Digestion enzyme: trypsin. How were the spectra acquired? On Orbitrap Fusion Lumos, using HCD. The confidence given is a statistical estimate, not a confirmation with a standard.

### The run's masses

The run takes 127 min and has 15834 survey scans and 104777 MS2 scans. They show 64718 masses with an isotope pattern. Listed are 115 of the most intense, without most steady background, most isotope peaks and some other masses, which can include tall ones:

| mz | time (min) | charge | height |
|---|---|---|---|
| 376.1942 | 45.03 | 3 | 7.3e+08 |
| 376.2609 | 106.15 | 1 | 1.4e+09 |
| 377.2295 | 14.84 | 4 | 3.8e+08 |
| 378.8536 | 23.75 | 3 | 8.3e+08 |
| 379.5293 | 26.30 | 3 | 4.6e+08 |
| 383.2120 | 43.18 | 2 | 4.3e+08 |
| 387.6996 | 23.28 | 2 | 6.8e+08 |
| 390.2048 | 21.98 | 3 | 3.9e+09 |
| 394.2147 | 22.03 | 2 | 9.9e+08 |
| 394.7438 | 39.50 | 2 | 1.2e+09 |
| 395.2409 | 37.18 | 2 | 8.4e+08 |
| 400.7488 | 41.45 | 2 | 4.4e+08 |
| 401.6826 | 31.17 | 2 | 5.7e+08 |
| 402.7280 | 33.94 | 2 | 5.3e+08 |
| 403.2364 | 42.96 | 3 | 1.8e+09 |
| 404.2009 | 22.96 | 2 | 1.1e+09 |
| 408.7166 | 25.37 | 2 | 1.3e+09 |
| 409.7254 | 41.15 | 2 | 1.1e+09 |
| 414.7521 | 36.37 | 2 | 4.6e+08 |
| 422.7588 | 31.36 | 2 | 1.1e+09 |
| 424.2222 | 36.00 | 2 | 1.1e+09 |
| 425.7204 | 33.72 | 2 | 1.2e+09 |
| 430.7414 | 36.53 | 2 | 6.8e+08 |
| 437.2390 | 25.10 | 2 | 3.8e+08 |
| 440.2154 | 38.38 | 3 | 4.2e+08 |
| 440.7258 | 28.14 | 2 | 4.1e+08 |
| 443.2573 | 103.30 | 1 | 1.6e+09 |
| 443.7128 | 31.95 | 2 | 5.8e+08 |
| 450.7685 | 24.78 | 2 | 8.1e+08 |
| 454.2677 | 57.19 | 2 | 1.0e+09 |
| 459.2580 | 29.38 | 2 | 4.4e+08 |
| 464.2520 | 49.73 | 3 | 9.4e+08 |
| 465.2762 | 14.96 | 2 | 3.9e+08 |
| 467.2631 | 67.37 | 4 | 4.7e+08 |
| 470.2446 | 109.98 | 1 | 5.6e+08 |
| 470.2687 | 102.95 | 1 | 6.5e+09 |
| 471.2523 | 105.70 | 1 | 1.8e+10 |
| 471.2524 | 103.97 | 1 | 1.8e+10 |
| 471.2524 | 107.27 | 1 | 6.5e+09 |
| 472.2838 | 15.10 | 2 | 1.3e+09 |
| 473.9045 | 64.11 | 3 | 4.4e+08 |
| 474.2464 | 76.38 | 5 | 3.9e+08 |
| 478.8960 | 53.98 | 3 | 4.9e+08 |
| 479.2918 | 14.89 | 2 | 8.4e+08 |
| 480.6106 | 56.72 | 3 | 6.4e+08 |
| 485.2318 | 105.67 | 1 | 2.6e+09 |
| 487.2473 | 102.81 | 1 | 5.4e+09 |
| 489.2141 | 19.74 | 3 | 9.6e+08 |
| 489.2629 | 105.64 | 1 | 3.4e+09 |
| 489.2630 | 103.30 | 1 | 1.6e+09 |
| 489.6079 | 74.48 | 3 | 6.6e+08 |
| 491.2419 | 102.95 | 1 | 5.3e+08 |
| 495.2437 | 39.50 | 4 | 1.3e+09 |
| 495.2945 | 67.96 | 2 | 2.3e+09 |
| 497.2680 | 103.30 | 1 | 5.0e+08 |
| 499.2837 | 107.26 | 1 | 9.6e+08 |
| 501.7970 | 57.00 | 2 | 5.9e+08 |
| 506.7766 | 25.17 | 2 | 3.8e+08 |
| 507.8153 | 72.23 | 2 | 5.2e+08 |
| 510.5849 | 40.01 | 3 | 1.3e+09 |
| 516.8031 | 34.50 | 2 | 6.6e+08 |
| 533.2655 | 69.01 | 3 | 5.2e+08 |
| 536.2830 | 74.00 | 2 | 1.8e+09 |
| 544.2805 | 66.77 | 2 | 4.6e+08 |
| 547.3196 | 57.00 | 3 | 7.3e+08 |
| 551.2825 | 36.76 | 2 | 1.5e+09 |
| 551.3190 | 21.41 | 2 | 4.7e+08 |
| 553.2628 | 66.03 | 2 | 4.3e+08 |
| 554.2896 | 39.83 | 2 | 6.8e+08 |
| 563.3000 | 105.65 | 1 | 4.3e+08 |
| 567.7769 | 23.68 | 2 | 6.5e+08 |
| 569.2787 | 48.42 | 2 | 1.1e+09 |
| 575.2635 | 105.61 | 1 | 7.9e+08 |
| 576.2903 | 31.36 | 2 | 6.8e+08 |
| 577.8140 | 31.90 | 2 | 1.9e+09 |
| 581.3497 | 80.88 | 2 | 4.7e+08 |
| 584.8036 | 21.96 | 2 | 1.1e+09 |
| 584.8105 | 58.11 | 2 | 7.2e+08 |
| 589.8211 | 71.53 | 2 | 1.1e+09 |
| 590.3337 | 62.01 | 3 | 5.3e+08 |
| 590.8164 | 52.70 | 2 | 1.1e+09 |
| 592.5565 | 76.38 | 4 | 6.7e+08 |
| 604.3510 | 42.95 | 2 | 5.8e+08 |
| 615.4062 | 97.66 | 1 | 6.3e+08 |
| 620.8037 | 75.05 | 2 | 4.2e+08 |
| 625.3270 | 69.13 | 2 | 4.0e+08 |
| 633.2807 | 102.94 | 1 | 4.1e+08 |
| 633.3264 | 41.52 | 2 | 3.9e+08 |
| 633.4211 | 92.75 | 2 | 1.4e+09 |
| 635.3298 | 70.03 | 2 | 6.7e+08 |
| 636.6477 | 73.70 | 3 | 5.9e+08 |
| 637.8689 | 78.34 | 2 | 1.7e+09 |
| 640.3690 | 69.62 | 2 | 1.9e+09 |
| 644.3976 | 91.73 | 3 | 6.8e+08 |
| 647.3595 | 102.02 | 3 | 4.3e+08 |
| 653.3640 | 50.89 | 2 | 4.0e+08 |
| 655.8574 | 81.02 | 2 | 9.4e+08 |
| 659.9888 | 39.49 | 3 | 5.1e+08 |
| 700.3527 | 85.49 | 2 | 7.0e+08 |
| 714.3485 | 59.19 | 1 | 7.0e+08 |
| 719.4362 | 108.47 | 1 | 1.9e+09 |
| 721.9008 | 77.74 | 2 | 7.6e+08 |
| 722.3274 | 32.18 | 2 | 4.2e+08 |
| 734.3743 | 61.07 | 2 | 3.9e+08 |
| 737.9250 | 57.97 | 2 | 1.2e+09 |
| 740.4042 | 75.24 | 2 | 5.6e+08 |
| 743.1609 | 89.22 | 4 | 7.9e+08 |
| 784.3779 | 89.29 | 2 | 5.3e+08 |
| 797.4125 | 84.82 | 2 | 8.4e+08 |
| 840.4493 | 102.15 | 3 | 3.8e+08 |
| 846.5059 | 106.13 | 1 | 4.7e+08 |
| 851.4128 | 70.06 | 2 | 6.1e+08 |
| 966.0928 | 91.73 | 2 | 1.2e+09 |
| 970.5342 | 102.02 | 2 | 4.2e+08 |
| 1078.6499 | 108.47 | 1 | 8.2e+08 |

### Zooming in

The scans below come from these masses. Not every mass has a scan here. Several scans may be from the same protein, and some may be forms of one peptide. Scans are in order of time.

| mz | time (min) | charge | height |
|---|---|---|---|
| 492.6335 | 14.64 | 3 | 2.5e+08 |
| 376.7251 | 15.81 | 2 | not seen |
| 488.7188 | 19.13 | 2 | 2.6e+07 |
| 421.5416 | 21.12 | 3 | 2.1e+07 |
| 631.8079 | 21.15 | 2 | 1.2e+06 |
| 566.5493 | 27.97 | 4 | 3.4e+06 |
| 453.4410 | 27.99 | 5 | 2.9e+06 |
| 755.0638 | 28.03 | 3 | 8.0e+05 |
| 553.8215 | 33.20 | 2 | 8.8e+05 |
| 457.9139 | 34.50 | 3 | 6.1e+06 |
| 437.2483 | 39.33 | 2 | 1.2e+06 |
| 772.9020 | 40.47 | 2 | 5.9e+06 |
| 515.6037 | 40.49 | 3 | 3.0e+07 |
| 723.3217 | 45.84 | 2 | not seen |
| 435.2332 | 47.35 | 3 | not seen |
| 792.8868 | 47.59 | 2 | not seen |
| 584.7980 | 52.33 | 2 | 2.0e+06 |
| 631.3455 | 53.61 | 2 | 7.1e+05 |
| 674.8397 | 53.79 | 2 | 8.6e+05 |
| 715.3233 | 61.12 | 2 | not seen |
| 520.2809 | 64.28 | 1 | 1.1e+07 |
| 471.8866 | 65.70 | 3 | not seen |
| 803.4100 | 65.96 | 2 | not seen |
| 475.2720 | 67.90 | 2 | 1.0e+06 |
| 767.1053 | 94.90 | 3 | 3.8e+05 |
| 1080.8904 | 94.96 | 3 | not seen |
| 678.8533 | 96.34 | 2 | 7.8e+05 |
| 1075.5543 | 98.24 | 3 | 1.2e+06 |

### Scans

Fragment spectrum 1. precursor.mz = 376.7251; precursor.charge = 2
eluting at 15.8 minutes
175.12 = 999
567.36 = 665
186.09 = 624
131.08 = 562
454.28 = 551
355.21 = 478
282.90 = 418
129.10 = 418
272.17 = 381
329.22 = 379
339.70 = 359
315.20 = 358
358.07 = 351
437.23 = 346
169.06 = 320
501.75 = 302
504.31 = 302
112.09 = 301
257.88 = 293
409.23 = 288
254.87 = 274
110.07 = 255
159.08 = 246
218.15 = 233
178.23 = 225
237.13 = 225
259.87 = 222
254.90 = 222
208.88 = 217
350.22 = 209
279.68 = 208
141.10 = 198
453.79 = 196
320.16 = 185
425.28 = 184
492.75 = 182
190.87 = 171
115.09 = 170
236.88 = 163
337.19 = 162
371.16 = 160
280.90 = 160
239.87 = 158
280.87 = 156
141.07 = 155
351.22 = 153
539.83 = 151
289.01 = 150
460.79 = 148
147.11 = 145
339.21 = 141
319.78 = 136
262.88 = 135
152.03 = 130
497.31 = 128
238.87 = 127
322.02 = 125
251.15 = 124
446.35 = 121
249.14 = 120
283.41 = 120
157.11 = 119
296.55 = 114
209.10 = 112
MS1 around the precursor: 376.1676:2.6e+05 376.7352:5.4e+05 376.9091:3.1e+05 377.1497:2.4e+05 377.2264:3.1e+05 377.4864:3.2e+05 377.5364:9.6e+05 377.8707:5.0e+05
Interpretation: GQIVHAK 0.95
Peak labels: {"110.07": "imm. H", "129.10": "y1-H2O", "147.11": "y1", "169.06": "b2-NH3", "186.09": "b2", "218.15": "y2", "339.70": "y6-NH3++", "350.22": "int. IVH", "355.21": "y3", "454.28": "y4", "567.36": "y5"}

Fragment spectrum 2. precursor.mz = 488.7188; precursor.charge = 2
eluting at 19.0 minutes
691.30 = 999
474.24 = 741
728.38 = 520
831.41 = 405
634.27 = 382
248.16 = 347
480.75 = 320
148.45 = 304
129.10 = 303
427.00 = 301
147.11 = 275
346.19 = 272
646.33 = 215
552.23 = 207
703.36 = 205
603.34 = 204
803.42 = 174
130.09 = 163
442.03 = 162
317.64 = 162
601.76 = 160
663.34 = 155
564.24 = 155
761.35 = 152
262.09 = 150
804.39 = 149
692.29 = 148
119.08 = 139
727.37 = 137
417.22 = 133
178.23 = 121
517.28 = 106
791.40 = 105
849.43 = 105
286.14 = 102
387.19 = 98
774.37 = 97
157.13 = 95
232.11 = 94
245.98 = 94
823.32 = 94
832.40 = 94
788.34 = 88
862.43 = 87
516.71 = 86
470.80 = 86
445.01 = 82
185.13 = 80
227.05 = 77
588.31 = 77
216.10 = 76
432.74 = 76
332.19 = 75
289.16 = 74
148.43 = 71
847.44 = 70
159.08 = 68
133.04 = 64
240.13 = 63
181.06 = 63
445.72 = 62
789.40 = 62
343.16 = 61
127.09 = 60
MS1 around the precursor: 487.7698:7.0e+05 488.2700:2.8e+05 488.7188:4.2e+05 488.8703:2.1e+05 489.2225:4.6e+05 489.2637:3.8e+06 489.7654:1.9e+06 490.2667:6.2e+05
Interpretation: GDLGC(cam)GAGGGR 0.99
Peak labels: {"133.04": "imm. C(cam)", "286.14": "b3", "289.16": "y3", "317.64": "y7++", "343.16": "b4", "346.19": "y4", "417.22": "y5", "474.24": "y6", "634.27": "y7", "691.30": "y8", "804.39": "y9"}

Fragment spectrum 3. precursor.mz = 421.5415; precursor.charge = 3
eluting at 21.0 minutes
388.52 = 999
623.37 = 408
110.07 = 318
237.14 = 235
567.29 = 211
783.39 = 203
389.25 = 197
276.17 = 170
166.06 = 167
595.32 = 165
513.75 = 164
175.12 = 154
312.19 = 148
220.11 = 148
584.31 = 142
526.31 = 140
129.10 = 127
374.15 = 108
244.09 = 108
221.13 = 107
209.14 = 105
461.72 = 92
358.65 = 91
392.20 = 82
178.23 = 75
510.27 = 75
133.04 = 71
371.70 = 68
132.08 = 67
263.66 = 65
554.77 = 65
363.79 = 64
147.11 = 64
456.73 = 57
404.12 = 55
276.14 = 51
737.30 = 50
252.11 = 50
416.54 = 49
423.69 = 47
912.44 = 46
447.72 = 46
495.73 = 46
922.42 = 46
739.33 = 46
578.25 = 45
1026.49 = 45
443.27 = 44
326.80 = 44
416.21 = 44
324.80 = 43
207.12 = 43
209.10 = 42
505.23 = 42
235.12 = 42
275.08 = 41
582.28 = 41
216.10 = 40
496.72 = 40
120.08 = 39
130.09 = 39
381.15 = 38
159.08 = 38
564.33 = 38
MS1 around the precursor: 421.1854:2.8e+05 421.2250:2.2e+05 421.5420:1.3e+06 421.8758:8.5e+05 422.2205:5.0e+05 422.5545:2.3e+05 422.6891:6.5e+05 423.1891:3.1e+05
Interpretation: VHNEC(cam)PHITR 0.99
Peak labels: {"110.07": "imm. H", "133.04": "imm. C(cam)", "175.12": "y1", "207.12": "int. PH-CO", "209.14": "a2", "216.10": "int. NE-CO", "235.12": "int. PH", "237.14": "b2", "244.09": "int. NE", "252.11": "int. HN", "263.66": "y4++", "276.17": "y2", "312.19": "y5++", "381.15": "int. HNE", "388.52": "y9+++", "389.25": "y3", "392.20": "y6++", "447.72": "y7-H2O++", "456.73": "y7++", "505.23": "y8-NH3++", "513.75": "y8++", "526.31": "y4", "582.28": "y9++", "623.37": "y5", "737.30": "b6", "783.39": "y6", "912.44": "y7", "1026.49": "y8"}

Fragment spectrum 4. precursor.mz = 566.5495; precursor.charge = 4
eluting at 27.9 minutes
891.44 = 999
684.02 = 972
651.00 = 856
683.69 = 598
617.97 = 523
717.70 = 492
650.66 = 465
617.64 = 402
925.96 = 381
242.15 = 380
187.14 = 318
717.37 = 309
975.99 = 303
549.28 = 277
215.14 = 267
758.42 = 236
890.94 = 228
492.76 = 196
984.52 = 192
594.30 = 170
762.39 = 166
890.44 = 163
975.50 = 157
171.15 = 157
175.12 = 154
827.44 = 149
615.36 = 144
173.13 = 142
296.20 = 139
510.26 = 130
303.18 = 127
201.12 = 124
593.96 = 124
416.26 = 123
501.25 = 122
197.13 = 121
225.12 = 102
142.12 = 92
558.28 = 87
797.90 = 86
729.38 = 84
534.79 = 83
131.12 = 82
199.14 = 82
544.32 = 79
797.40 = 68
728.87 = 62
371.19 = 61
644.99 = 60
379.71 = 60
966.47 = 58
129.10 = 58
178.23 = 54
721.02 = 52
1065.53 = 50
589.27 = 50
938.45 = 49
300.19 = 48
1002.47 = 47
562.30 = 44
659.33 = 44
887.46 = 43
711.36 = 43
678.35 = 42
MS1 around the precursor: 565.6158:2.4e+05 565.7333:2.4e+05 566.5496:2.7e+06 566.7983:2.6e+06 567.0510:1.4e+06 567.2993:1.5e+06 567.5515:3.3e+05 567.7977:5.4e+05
Interpretation: ITVVAGEHNTEKPEPTEQKR 0.99
Peak labels: {"175.12": "y1", "187.14": "a2", "197.13": "b2-H2O", "215.14": "b2", "296.20": "b3-H2O", "300.19": "int. TVV", "379.71": "y6++", "492.76": "y8++", "593.96": "y15+++", "594.30": "y15+++ isotope", "617.64": "y16+++", "617.97": "y16+++ isotope", "650.66": "y17+++", "651.00": "y17+++ isotope", "683.69": "y18+++", "684.02": "y18+++ isotope", "717.37": "y19+++", "717.70": "y19+++ isotope", "728.87": "y12++", "758.42": "y6", "887.46": "y7", "890.44": "y15++", "890.94": "y15++ isotope", "925.96": "y16++", "975.50": "y17++", "975.99": "y17++ isotope", "984.52": "y8"}
Apparently also in the isolation window: LQEM(ox)AQIQR, charge 2, m/z 566.80; its peaks: b2 242.15, y2 303.18, b3 371.19, y3 416.26, y4 544.32, b5 589.27, y5 615.36, y6 762.39, y7 891.44

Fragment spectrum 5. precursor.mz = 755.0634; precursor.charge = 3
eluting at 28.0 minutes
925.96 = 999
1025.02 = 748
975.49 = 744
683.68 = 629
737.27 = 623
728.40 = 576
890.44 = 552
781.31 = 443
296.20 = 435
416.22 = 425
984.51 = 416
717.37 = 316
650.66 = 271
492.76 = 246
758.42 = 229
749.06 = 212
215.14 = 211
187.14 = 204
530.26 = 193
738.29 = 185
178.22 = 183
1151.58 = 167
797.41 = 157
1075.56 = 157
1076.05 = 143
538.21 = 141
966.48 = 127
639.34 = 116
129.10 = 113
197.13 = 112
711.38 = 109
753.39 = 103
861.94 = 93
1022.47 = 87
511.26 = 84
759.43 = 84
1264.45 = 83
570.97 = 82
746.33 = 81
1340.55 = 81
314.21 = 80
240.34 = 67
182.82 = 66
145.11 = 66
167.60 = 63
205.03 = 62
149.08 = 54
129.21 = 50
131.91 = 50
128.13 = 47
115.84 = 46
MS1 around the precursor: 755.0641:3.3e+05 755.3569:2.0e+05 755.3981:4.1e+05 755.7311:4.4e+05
The same neutral mass as scan 4, in a different charge state and at about the same time. The peaks in common include scan 4's y6, y8, y8++, y15++, y16++, y17++, y17+++ and y19+++.
Interpretation: ITVVAGEHNTEKPEPTEQKR 0.99
Peak labels: {"187.14": "a2", "197.13": "b2-H2O", "215.14": "b2", "296.20": "b3-H2O", "314.21": "b3", "492.76": "y8++", "650.66": "y17+++", "717.37": "y19+++", "749.06": "precursor-H2O+++", "753.39": "b14++", "758.42": "y6", "797.41": "y13++", "861.94": "y14++", "890.44": "y15++", "925.96": "y16++", "975.49": "y17++", "984.51": "y8", "1025.02": "y18++", "1075.56": "y19++", "1151.58": "b11"}

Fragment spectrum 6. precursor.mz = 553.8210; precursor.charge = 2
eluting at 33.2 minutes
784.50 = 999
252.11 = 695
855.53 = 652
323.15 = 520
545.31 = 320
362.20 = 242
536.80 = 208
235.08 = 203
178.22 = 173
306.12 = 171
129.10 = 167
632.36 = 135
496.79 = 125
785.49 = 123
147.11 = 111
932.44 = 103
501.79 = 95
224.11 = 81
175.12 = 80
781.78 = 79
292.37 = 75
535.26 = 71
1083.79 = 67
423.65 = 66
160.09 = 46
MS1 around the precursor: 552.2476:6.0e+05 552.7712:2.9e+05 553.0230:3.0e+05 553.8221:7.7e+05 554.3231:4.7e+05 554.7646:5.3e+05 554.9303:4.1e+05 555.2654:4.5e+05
Interpretation: NHAPVLISQK 0.99
Peak labels: {"129.10": "y1-H2O", "147.11": "y1", "224.11": "a2", "235.08": "b2-NH3", "252.11": "b2", "306.12": "b3-NH3", "323.15": "b3", "362.20": "y3", "545.31": "precursor-NH3++", "632.36": "b6", "784.50": "y7", "855.53": "y8"}

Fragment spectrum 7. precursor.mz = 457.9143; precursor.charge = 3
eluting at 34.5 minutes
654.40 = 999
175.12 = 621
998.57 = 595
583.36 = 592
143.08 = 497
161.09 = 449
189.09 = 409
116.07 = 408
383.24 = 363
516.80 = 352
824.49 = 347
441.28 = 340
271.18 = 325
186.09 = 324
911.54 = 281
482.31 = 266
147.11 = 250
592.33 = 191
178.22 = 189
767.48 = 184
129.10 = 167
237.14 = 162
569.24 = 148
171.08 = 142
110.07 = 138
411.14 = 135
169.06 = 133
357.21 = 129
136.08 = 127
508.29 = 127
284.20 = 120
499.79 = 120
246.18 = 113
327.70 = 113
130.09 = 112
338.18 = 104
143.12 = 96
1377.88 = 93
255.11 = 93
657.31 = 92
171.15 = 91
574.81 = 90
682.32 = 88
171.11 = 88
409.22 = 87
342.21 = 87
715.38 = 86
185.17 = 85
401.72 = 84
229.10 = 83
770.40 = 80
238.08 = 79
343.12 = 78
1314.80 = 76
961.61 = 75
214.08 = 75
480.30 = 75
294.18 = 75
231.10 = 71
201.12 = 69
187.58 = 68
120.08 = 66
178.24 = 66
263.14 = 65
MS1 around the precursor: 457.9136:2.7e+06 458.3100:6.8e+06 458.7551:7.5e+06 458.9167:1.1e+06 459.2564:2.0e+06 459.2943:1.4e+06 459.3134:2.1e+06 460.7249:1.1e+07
Interpretation: STGQSSGLATVHVK 0.99
Peak labels: {"110.07": "imm. H", "129.10": "y1-H2O", "130.09": "y1-NH3", "143.12": "int. GL-CO", "147.11": "y1", "161.09": "a2", "171.08": "b2-H2O", "171.11": "int. GL", "186.09": "int. GQ", "189.09": "b2", "201.12": "int. TV", "237.14": "int. VH", "246.18": "y2", "327.70": "y6++", "338.18": "int. TVH", "383.24": "y3", "409.22": "int. ATVH", "482.31": "y4", "499.79": "y10++", "583.36": "y5", "592.33": "y12++", "654.40": "y6", "767.48": "y7", "824.49": "y8", "911.54": "y9", "998.57": "y10"}

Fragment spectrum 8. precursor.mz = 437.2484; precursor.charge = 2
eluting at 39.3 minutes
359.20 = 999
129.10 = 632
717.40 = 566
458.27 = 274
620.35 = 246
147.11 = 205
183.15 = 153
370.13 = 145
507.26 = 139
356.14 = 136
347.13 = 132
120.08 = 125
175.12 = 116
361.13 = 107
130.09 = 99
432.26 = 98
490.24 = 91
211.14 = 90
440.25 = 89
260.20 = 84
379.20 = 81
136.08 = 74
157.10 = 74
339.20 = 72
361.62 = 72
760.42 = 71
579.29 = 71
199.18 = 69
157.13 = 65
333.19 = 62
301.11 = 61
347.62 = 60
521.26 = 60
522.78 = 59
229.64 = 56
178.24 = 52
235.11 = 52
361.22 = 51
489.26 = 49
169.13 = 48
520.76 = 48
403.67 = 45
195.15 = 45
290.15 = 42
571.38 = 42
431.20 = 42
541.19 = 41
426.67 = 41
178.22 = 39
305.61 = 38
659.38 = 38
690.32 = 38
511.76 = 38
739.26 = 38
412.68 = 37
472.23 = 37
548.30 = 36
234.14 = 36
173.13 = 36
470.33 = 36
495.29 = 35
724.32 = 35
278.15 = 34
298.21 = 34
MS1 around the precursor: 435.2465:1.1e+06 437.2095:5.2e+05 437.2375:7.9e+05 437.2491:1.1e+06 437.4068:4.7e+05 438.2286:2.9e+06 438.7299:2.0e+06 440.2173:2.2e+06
Interpretation: GVPLQTMK 0.99
Peak labels: {"129.10": "a2", "130.09": "y1-NH3", "147.11": "y1", "157.10": "b2", "183.15": "int. PL-CO", "211.14": "int. PL", "278.15": "y2", "339.20": "int. PLQ", "359.20": "y6++", "379.20": "y3", "440.25": "int. PLQT", "489.26": "y4-H2O", "490.24": "y4-NH3", "495.29": "b5", "507.26": "y4", "620.35": "y5", "717.40": "y6"}

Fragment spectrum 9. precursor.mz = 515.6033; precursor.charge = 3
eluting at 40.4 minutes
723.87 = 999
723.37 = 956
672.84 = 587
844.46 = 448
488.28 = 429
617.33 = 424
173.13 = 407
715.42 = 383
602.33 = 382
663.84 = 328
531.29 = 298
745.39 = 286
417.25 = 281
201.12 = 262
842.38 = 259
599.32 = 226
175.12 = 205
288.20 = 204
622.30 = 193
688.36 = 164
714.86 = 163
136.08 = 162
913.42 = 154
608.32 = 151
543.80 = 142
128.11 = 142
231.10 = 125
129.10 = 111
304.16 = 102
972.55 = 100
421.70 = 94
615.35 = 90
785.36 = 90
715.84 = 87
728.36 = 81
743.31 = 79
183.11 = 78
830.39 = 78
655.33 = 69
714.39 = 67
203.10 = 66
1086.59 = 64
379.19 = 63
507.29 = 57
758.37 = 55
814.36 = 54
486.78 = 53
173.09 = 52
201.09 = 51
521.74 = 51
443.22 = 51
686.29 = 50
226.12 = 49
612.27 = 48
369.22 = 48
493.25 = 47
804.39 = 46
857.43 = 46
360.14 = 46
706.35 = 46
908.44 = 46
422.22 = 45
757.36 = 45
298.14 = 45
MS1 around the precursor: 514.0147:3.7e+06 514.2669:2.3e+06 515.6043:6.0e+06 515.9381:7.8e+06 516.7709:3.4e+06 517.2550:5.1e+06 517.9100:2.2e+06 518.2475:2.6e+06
Interpretation: VTEENKELANELR 0.99
Peak labels: {"173.13": "a2", "175.12": "y1", "183.11": "b2-H2O", "201.12": "b2", "203.10": "int. TE-CO", "231.10": "int. TE", "288.20": "y2", "360.14": "int. TEE", "417.25": "y3", "486.78": "y8++", "531.29": "y4", "543.80": "y9++", "599.32": "y10-H2O++", "602.33": "y5", "608.32": "y10++", "663.84": "y11-H2O++", "672.84": "y11++", "714.86": "y12-NH3++", "715.42": "y6", "723.37": "y12++", "723.87": "y12++ isotope", "830.39": "b7", "844.46": "y7", "972.55": "y8", "1086.59": "y9"}

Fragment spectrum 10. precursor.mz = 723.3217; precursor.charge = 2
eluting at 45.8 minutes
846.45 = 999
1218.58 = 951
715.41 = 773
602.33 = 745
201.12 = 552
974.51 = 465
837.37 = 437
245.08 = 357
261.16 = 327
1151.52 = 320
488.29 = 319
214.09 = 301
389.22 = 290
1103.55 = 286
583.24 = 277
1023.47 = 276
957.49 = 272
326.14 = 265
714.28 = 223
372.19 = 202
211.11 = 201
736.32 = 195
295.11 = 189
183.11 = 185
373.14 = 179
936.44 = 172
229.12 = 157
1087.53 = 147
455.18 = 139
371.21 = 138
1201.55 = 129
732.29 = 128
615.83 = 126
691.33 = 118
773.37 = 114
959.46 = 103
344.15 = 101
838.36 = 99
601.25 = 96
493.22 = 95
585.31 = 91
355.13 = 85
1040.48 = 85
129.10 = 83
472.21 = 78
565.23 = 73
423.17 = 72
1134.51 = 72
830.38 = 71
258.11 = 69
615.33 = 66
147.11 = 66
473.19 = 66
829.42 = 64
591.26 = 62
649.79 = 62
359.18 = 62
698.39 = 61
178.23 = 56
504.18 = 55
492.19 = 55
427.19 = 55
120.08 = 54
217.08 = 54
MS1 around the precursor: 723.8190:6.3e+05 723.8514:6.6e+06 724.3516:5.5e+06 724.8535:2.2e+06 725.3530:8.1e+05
Interpretation: FM(ox)QSVTGWNM(ox)GR 0.99
Peak labels: {"120.08": "imm. F", "295.11": "b2", "359.18": "b3-CH4SO", "423.17": "b3", "492.19": "b4-H2O", "493.22": "y4", "591.26": "b5-H2O", "649.79": "y11++", "691.33": "precursor-CH4SO++", "736.32": "y6", "773.37": "y7-CH4SO", "837.37": "y7", "936.44": "y8", "1023.47": "y9", "1087.53": "y10-CH4SO", "1134.51": "y10-NH3", "1151.52": "y10"}
Apparently also in the isolation window: EVDEQMLNVQNK, charge 2, m/z 723.85; its peaks: y1 147.11, b2 229.12, y2 261.16, b3 344.15, y3 389.22, b4 473.19, y4 488.29, b5 601.25, y5 602.33, y6 715.41, b6 732.29, y7 846.45, y8 974.51, y9 1103.55, y10 1218.58

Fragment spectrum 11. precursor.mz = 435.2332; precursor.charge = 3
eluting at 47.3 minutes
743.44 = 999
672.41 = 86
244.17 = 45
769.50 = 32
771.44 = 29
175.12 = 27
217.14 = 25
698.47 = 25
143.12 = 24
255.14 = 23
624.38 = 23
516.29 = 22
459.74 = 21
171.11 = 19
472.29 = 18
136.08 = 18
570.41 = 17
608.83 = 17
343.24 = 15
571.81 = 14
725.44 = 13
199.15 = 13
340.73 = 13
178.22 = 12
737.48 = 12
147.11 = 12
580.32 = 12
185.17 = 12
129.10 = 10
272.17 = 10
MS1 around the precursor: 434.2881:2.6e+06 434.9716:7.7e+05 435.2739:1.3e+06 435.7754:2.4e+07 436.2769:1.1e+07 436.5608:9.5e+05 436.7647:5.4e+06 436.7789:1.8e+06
Interpretation: SGQIEVIMDRR 0.90
Peak labels: {"175.12": "y1", "459.74": "y7++", "516.29": "y8++", "571.81": "y9-NH3++", "580.32": "y9++", "608.83": "y10++", "771.44": "y6-H2O"}

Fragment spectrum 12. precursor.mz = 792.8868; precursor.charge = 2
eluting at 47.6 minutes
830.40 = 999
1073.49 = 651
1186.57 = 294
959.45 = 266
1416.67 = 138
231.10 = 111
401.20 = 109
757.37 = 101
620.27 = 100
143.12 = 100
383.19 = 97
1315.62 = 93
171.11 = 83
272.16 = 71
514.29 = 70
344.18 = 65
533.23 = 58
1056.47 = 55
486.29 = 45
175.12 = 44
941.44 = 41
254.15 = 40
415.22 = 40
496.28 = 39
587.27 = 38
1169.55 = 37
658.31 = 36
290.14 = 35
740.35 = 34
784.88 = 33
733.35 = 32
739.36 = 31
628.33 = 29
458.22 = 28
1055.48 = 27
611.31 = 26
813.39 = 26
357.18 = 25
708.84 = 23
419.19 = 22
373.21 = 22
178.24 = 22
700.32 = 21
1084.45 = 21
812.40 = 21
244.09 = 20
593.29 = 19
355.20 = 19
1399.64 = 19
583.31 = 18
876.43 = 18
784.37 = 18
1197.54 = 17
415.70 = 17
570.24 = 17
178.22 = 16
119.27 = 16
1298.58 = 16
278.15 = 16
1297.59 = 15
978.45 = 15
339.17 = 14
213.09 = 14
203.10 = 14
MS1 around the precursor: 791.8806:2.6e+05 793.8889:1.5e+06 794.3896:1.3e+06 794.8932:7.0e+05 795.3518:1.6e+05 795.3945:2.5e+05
Interpretation: IASELRC(cam)HPTDER at M+1 0.98
Peak labels: {"175.12": "y1", "254.15": "b3-H2O", "272.16": "b3", "373.21": "a4", "383.19": "b4-H2O", "401.20": "b4", "419.19": "y3", "486.29": "a5", "496.28": "b5-H2O", "514.29": "b5", "700.32": "y11++", "812.40": "b7-H2O", "813.39": "b7-NH3", "1399.64": "y11"}

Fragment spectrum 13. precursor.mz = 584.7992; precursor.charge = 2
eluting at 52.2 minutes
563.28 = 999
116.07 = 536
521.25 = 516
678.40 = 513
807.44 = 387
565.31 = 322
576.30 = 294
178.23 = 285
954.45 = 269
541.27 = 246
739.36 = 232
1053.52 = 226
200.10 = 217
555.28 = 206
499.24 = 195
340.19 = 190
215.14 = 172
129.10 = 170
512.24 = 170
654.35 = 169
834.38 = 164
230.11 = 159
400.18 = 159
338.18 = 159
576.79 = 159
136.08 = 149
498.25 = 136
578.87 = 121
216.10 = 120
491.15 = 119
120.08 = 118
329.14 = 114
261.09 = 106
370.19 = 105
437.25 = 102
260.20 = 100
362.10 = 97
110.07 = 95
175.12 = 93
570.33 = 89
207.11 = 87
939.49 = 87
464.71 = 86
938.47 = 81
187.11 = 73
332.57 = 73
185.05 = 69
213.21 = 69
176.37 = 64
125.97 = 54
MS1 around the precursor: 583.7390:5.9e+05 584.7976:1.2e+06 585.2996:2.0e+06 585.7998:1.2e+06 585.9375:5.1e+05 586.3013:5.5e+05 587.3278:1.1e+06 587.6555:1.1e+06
Interpretation: AQEAPLESQVP 0.99
Peak labels: {"116.07": "y1", "200.10": "b2", "215.14": "y2", "329.14": "b3", "340.19": "int. PLE", "400.18": "b4", "541.27": "y5-H2O", "555.28": "int. PLESQ", "654.35": "y6-H2O", "739.36": "b7", "954.45": "b9", "1053.52": "b10"}
Apparently also in the isolation window: DDMEIQVYR, charge 2, m/z 584.77; its peaks: y1 175.12, y2 338.18, b3 362.10, y3 437.25, b4 491.15, y4 565.31, y6 807.44

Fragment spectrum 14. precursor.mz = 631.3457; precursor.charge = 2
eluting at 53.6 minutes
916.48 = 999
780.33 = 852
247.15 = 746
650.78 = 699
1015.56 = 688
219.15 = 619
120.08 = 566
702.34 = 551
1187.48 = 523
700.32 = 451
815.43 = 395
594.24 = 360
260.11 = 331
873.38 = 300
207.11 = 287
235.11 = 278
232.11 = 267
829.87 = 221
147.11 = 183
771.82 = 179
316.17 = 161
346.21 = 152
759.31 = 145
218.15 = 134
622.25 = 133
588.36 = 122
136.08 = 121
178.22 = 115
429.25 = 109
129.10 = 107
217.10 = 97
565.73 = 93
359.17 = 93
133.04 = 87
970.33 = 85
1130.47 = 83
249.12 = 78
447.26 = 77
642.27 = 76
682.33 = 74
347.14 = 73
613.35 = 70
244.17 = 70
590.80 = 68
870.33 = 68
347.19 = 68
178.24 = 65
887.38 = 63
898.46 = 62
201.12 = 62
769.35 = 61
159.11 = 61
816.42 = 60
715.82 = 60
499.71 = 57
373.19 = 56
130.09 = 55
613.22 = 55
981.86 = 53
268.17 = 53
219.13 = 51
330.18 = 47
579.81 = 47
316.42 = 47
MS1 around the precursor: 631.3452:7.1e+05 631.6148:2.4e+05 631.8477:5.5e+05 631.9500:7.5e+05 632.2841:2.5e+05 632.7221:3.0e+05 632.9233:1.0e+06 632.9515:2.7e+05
Interpretation: VFVTIADNASPK 0.99
Peak labels: {"120.08": "imm. F", "129.10": "y1-H2O", "130.09": "y1-NH3", "147.11": "y1", "201.12": "int. VT", "219.15": "a2", "244.17": "y2", "247.15": "b2", "346.21": "b3", "429.25": "b4-H2O", "447.26": "b4", "702.34": "y7", "815.43": "y8", "898.46": "y9-H2O", "916.48": "y9", "1015.56": "y10"}
Apparently also in the isolation window: FSVC(cam)VLGDQQHC(cam)DEAK, charge 3, m/z 631.61; its peaks: y2 218.15, b2 235.11, y3 347.19, y5 622.25, y6 759.31, y10 1187.48

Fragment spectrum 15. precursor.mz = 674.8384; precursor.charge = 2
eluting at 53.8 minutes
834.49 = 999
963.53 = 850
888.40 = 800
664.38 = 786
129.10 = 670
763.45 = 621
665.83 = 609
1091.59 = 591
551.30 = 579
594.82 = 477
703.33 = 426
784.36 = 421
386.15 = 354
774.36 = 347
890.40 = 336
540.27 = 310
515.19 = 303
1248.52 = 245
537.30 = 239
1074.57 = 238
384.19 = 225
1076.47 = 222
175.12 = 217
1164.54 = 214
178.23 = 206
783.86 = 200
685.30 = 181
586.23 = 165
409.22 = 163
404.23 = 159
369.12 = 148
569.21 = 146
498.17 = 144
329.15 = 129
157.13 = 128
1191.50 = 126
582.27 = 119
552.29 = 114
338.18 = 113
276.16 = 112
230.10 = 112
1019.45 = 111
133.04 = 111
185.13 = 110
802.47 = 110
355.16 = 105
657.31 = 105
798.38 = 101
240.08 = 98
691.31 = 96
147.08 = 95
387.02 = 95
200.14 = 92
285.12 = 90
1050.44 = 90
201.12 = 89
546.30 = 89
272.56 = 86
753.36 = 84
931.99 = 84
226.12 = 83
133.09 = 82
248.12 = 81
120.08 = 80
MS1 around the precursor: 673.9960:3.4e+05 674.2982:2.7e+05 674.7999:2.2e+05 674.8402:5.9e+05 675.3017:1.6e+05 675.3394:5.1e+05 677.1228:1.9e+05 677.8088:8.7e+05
Interpretation: C(cam)PQEAVIFQTR 0.99
Peak labels: {"120.08": "imm. F", "133.04": "a1", "175.12": "y1", "226.12": "int. PQ", "230.10": "a2", "240.08": "b2-H2O", "276.16": "y2", "329.15": "int. QEA", "355.16": "int. PQE", "369.12": "b3-NH3", "386.15": "b3", "404.23": "y3", "498.17": "b4-NH3", "515.19": "b4", "537.30": "y9-H2O++", "546.30": "y9++", "551.30": "y4", "569.21": "b5-NH3", "586.23": "b5", "594.82": "y10++", "664.38": "y5", "665.83": "precursor-H2O++", "685.30": "b6", "763.45": "y6", "798.38": "b7", "834.49": "y7", "963.53": "y8", "1074.57": "y9-NH3", "1091.59": "y9"}

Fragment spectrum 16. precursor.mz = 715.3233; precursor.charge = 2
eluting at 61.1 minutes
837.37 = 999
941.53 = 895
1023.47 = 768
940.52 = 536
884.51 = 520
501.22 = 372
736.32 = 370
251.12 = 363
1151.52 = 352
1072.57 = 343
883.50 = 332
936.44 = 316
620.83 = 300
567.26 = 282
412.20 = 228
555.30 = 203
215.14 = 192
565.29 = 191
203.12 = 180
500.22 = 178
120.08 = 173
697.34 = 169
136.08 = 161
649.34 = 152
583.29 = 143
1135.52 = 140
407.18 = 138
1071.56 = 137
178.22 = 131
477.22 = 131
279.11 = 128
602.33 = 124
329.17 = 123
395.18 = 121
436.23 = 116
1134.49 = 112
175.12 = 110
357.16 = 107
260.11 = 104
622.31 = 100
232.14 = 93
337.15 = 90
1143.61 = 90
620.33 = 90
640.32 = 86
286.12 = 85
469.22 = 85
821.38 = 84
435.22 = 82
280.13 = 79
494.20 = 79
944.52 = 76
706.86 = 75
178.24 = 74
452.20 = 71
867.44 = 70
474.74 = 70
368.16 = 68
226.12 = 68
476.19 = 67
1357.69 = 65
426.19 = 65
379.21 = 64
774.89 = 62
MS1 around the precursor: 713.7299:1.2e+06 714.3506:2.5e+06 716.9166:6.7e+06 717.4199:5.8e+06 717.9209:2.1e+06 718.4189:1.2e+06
Against scan 10, this peptide measures about 16.00 Da lighter. The peaks in common include scan 10's y6, y7, y8, y9 and y10. Moved by the same mass: that scan's b2 to 279.11, b3 to 407.18.
Interpretation: FMQSVTGWNM(ox)GR 0.95
Peak labels: {"120.08": "imm. F", "175.12": "y1", "232.14": "y2", "251.12": "a2", "279.11": "b2", "407.18": "b3", "567.26": "y10-H2O++", "736.32": "y6", "837.37": "y7", "936.44": "y8", "1023.47": "y9", "1134.49": "y10-NH3", "1151.52": "y10"}
Apparently also in the isolation window: MGPAMGPALGAGIER, charge 2, m/z 714.36; its peaks: b3 286.12, b4 357.16, y6 602.33, y9 883.50, y10 940.52, y11 1071.56

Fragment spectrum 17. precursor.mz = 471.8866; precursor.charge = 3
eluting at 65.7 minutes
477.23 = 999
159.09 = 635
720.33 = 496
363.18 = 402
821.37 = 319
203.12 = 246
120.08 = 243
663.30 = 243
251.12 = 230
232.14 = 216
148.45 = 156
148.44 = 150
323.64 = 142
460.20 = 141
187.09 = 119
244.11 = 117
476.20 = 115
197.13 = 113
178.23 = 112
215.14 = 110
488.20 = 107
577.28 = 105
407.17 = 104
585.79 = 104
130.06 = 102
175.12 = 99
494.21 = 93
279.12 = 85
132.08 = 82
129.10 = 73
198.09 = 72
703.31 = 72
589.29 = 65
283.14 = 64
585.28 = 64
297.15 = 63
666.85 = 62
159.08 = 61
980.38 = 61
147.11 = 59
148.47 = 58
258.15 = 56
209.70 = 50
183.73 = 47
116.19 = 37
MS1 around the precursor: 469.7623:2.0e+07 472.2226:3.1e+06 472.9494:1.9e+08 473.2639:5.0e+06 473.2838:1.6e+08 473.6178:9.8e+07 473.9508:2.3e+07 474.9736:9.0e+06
Against scan 16, the neutral mass is about 15.99 Da lighter. Shared peaks include scan 16's b2, b3, y1 and y2. Shifted by that mass: scan 16's y6 to 720.33, y7 to 821.37.
Interpretation: FMQSVTGWNMGR 0.99
Peak labels: {"120.08": "imm. F", "159.09": "imm. W", "175.12": "y1", "232.14": "y2", "244.11": "int. GW", "251.12": "a2", "258.15": "int. VTG", "279.12": "b2", "323.64": "y5-NH3++", "363.18": "y3", "407.17": "b3", "460.20": "y4-NH3", "476.20": "b4-H2O", "477.23": "y4", "494.21": "b4", "663.30": "y5", "720.33": "y6", "821.37": "y7"}

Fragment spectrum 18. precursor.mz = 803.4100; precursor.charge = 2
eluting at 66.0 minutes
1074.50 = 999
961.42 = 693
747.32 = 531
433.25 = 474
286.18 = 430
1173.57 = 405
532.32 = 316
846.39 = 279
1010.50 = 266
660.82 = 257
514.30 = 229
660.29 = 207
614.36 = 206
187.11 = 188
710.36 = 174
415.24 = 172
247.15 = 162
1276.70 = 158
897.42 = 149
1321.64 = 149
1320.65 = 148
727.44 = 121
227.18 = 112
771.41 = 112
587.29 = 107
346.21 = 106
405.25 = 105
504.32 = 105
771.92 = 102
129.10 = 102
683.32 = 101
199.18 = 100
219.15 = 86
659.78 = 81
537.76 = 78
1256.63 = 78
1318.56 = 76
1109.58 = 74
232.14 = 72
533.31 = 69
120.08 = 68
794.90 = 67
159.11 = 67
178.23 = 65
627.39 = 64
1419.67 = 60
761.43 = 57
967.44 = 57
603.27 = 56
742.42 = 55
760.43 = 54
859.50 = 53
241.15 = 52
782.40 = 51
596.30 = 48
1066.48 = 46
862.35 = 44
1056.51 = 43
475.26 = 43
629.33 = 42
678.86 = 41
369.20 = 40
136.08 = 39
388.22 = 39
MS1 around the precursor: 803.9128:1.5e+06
Interpretation: SVVFVIDVSGSM(ox)HGR 0.99
Peak labels: {"120.08": "imm. F", "159.11": "a2", "187.11": "b2", "219.15": "int. VF-CO", "232.14": "y2", "247.15": "int. VF", "286.18": "b3", "346.21": "int. VVF", "369.20": "y3", "405.25": "a4", "415.24": "b4-H2O", "433.25": "b4", "475.26": "int. FVID", "504.32": "a5", "514.30": "b5-H2O", "532.32": "b5", "537.76": "y10++", "587.29": "y11++", "603.27": "y5", "627.39": "b6-H2O", "660.29": "y6", "660.82": "y12++", "683.32": "y7-CH4SO", "710.36": "y13++", "742.42": "b7-H2O", "747.32": "y7", "760.43": "b7", "771.41": "precursor-CH4SO++", "782.40": "y8-CH4SO", "794.90": "precursor-NH3++", "846.39": "y8", "859.50": "b8", "897.42": "y9-CH4SO", "961.42": "y9", "1010.50": "y10-CH4SO", "1074.50": "y10", "1109.58": "y11-CH4SO", "1173.57": "y11", "1320.65": "y12", "1321.64": "y12 isotope"}

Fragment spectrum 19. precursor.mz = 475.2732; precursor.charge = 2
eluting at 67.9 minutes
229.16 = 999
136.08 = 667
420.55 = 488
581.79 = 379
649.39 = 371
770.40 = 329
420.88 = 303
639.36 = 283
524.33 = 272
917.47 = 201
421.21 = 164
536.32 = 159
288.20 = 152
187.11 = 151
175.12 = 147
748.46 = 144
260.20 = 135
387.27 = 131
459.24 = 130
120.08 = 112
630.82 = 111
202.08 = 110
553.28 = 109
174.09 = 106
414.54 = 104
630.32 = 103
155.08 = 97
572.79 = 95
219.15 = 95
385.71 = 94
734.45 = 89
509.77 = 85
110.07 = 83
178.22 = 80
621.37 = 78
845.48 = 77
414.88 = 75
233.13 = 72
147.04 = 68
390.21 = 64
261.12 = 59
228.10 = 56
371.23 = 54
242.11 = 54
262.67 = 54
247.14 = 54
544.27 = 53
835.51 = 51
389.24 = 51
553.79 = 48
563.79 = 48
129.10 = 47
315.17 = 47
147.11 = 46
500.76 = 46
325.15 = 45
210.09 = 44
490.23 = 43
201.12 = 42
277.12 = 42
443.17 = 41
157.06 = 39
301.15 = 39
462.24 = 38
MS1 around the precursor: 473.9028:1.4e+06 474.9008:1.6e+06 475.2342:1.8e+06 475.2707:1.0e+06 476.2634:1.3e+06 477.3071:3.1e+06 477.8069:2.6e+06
Interpretation: NSVLFELK 0.99
Peak labels: {"120.08": "imm. F", "129.10": "y1-H2O", "147.11": "y1", "174.09": "a2", "202.08": "b2", "260.20": "y2", "301.15": "b3", "371.23": "y3-H2O", "389.24": "y3", "536.32": "y4", "544.27": "b5-NH3", "649.39": "y5", "748.46": "y6"}

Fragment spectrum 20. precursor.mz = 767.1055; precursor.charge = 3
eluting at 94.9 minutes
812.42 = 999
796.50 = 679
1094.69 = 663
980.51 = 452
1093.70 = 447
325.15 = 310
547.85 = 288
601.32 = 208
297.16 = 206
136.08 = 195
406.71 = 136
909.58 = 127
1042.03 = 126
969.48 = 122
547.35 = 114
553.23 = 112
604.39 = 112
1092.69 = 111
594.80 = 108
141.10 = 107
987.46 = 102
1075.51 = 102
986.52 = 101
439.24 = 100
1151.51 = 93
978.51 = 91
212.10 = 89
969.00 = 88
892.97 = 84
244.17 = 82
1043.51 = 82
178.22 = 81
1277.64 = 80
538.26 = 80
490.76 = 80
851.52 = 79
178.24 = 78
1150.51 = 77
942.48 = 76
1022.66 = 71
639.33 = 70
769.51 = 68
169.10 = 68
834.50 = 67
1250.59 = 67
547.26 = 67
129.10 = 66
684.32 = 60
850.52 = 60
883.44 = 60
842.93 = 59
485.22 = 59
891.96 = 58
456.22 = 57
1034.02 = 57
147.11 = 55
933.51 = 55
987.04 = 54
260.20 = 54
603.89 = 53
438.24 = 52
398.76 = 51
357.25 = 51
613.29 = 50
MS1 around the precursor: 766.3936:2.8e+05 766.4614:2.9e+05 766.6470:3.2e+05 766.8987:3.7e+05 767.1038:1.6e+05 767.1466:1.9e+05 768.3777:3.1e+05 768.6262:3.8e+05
Interpretation: IYSNQSALESLALIPLQTPLK 0.90
Peak labels: {"129.10": "y1-H2O", "136.08": "imm. Y", "147.11": "y1", "260.20": "y2", "357.25": "y3", "398.76": "y7++", "547.35": "y10++", "603.89": "y11++", "796.50": "y7", "909.58": "y8", "1022.66": "y9", "1075.51": "b10-H2O", "1093.70": "y10", "1277.64": "b12"}
Apparently also in the isolation window: APSAEVEMTAYVILAHVTAQPAPNPEDLK, charge 4, m/z 766.40; its peaks: b2 169.10, y5 601.32, b7 684.32, y7 812.42, y9 980.51, b11 1150.51

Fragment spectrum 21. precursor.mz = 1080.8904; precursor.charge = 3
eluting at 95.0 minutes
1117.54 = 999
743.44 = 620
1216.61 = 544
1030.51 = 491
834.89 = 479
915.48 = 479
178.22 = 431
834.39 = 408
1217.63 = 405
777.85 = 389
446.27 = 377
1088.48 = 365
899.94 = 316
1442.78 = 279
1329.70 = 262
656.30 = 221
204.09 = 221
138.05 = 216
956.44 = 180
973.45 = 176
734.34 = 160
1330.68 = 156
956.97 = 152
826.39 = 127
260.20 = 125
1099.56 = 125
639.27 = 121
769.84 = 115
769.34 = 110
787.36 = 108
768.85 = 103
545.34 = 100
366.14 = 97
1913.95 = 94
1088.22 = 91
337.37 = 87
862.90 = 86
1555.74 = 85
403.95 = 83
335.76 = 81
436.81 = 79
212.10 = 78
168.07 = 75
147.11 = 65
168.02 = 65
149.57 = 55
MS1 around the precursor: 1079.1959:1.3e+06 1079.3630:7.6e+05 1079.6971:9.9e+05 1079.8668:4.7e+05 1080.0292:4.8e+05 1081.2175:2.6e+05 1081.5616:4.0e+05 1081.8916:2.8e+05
Interpretation: NEANNLGM(ox)LDPNSVSLIILVSDGDPTVGELK 0.90
Peak labels: {"147.11": "y1", "212.10": "int. PN", "260.20": "y2", "446.27": "y4", "545.34": "y5", "639.27": "b6-NH3", "656.30": "b6", "743.44": "y7", "915.48": "y9", "973.45": "b9", "1030.51": "y10", "1088.48": "b10", "1117.54": "y11", "1216.61": "y12", "1329.70": "y13", "1442.78": "y14"}

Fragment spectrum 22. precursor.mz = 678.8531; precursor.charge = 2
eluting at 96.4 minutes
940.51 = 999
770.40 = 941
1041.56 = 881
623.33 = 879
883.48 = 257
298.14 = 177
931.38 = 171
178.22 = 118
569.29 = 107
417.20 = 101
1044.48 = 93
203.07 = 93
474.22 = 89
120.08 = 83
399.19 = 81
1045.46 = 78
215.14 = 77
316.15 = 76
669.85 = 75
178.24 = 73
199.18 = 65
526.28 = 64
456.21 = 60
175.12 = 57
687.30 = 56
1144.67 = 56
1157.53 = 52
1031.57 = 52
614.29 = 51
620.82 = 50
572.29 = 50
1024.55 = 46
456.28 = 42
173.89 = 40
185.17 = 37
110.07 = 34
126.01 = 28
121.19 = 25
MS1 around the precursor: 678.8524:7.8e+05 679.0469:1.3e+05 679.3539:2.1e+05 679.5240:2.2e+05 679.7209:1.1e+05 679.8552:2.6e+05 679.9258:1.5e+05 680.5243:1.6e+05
Interpretation: N(deam)SLTGLFPGFFR 0.99
Peak labels: {"120.08": "imm. F", "175.12": "y1", "203.07": "b2", "215.14": "int. LT", "298.14": "b3-H2O", "316.15": "b3", "399.19": "b4-H2O", "417.20": "b4", "456.21": "b5-H2O", "474.22": "b5", "526.28": "y4", "569.29": "b6-H2O", "623.33": "y5", "669.85": "precursor-H2O++", "770.40": "y6", "883.48": "y7", "940.51": "y8", "1041.56": "y9"}

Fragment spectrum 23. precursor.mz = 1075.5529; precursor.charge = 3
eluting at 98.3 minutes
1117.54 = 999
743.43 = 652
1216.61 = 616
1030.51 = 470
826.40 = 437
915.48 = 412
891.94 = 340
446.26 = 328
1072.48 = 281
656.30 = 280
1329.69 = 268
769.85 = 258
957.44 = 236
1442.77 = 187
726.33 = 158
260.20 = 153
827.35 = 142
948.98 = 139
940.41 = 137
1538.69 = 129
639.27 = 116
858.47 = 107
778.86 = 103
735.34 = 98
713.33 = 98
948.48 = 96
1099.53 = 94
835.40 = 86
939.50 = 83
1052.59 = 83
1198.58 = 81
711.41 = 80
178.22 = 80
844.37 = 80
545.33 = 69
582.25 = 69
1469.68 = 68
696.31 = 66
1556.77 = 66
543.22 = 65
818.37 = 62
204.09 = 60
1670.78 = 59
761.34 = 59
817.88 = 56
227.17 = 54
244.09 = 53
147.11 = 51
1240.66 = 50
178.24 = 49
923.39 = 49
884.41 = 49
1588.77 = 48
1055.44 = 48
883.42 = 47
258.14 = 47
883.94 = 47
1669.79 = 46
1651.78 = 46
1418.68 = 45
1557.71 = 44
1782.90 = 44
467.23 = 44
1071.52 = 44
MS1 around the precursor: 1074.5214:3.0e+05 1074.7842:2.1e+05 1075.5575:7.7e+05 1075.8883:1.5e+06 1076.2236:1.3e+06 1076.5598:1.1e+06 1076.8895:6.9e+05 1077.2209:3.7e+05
Compared with scan 21, this peptide measures about 16.01 Da lighter. Shared peaks include that scan's y5, y7, y9, y10, y11, y12, y13 and y14. Moved by the same mass: that scan's b9 to 957.44, b10 to 1072.48.
Interpretation: NEANNLGMLDPNSVSLIILVSDGDPTVGELK 0.99
Peak labels: {"147.11": "y1", "227.17": "int. LI", "244.09": "b2", "260.20": "y2", "446.26": "y4", "543.22": "b5", "545.33": "y5", "639.27": "b6-NH3", "656.30": "b6", "713.33": "b7", "743.43": "y7", "844.37": "b8", "915.48": "y9", "940.41": "b9-NH3", "957.44": "b9", "1030.51": "y10", "1055.44": "b10-NH3", "1072.48": "b10", "1099.53": "y11-H2O", "1117.54": "y11", "1216.61": "y12", "1329.69": "y13", "1442.77": "y14", "1469.68": "b14", "1538.69": "b15-H2O", "1651.78": "b16-H2O", "1669.79": "b16"}

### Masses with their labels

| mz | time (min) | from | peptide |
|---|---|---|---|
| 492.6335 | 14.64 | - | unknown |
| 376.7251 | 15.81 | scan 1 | GQIVHAK |
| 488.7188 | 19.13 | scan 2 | GDLGC(cam)GAGGGR |
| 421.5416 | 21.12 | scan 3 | VHNEC(cam)PHITR |
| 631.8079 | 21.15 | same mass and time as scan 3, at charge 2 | VHNEC(cam)PHITR |
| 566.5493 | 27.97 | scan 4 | ITVVAGEHNTEKPEPTEQKR |
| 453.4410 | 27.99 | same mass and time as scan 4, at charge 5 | ITVVAGEHNTEKPEPTEQKR |
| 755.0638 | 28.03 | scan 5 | ITVVAGEHNTEKPEPTEQKR |
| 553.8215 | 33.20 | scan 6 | NHAPVLISQK |
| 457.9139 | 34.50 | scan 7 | STGQSSGLATVHVK |
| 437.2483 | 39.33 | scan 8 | GVPLQTMK |
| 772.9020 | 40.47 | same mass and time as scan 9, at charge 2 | VTEENKELANELR |
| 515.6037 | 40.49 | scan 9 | VTEENKELANELR |
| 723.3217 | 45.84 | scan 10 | FM(ox)QSVTGWNM(ox)GR |
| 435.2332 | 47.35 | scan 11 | SGQIEVIMDRR |
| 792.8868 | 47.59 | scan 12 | IASELRC(cam)HPTDER at M+1 |
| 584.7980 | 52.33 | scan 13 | AQEAPLESQVP |
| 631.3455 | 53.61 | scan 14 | VFVTIADNASPK |
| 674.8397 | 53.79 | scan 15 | C(cam)PQEAVIFQTR |
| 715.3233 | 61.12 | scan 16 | FMQSVTGWNM(ox)GR |
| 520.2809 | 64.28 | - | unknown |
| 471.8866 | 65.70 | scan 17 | FMQSVTGWNMGR |
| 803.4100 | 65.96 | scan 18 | SVVFVIDVSGSM(ox)HGR |
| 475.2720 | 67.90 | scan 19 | NSVLFELK |
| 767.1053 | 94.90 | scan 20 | IYSNQSALESLALIPLQTPLK |
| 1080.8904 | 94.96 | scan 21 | NEANNLGM(ox)LDPNSVSLIILVSDGDPTVGELK |
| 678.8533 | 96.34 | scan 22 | N(deam)SLTGLFPGFFR |
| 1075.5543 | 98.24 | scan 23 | NEANNLGMLDPNSVSLIILVSDGDPTVGELK |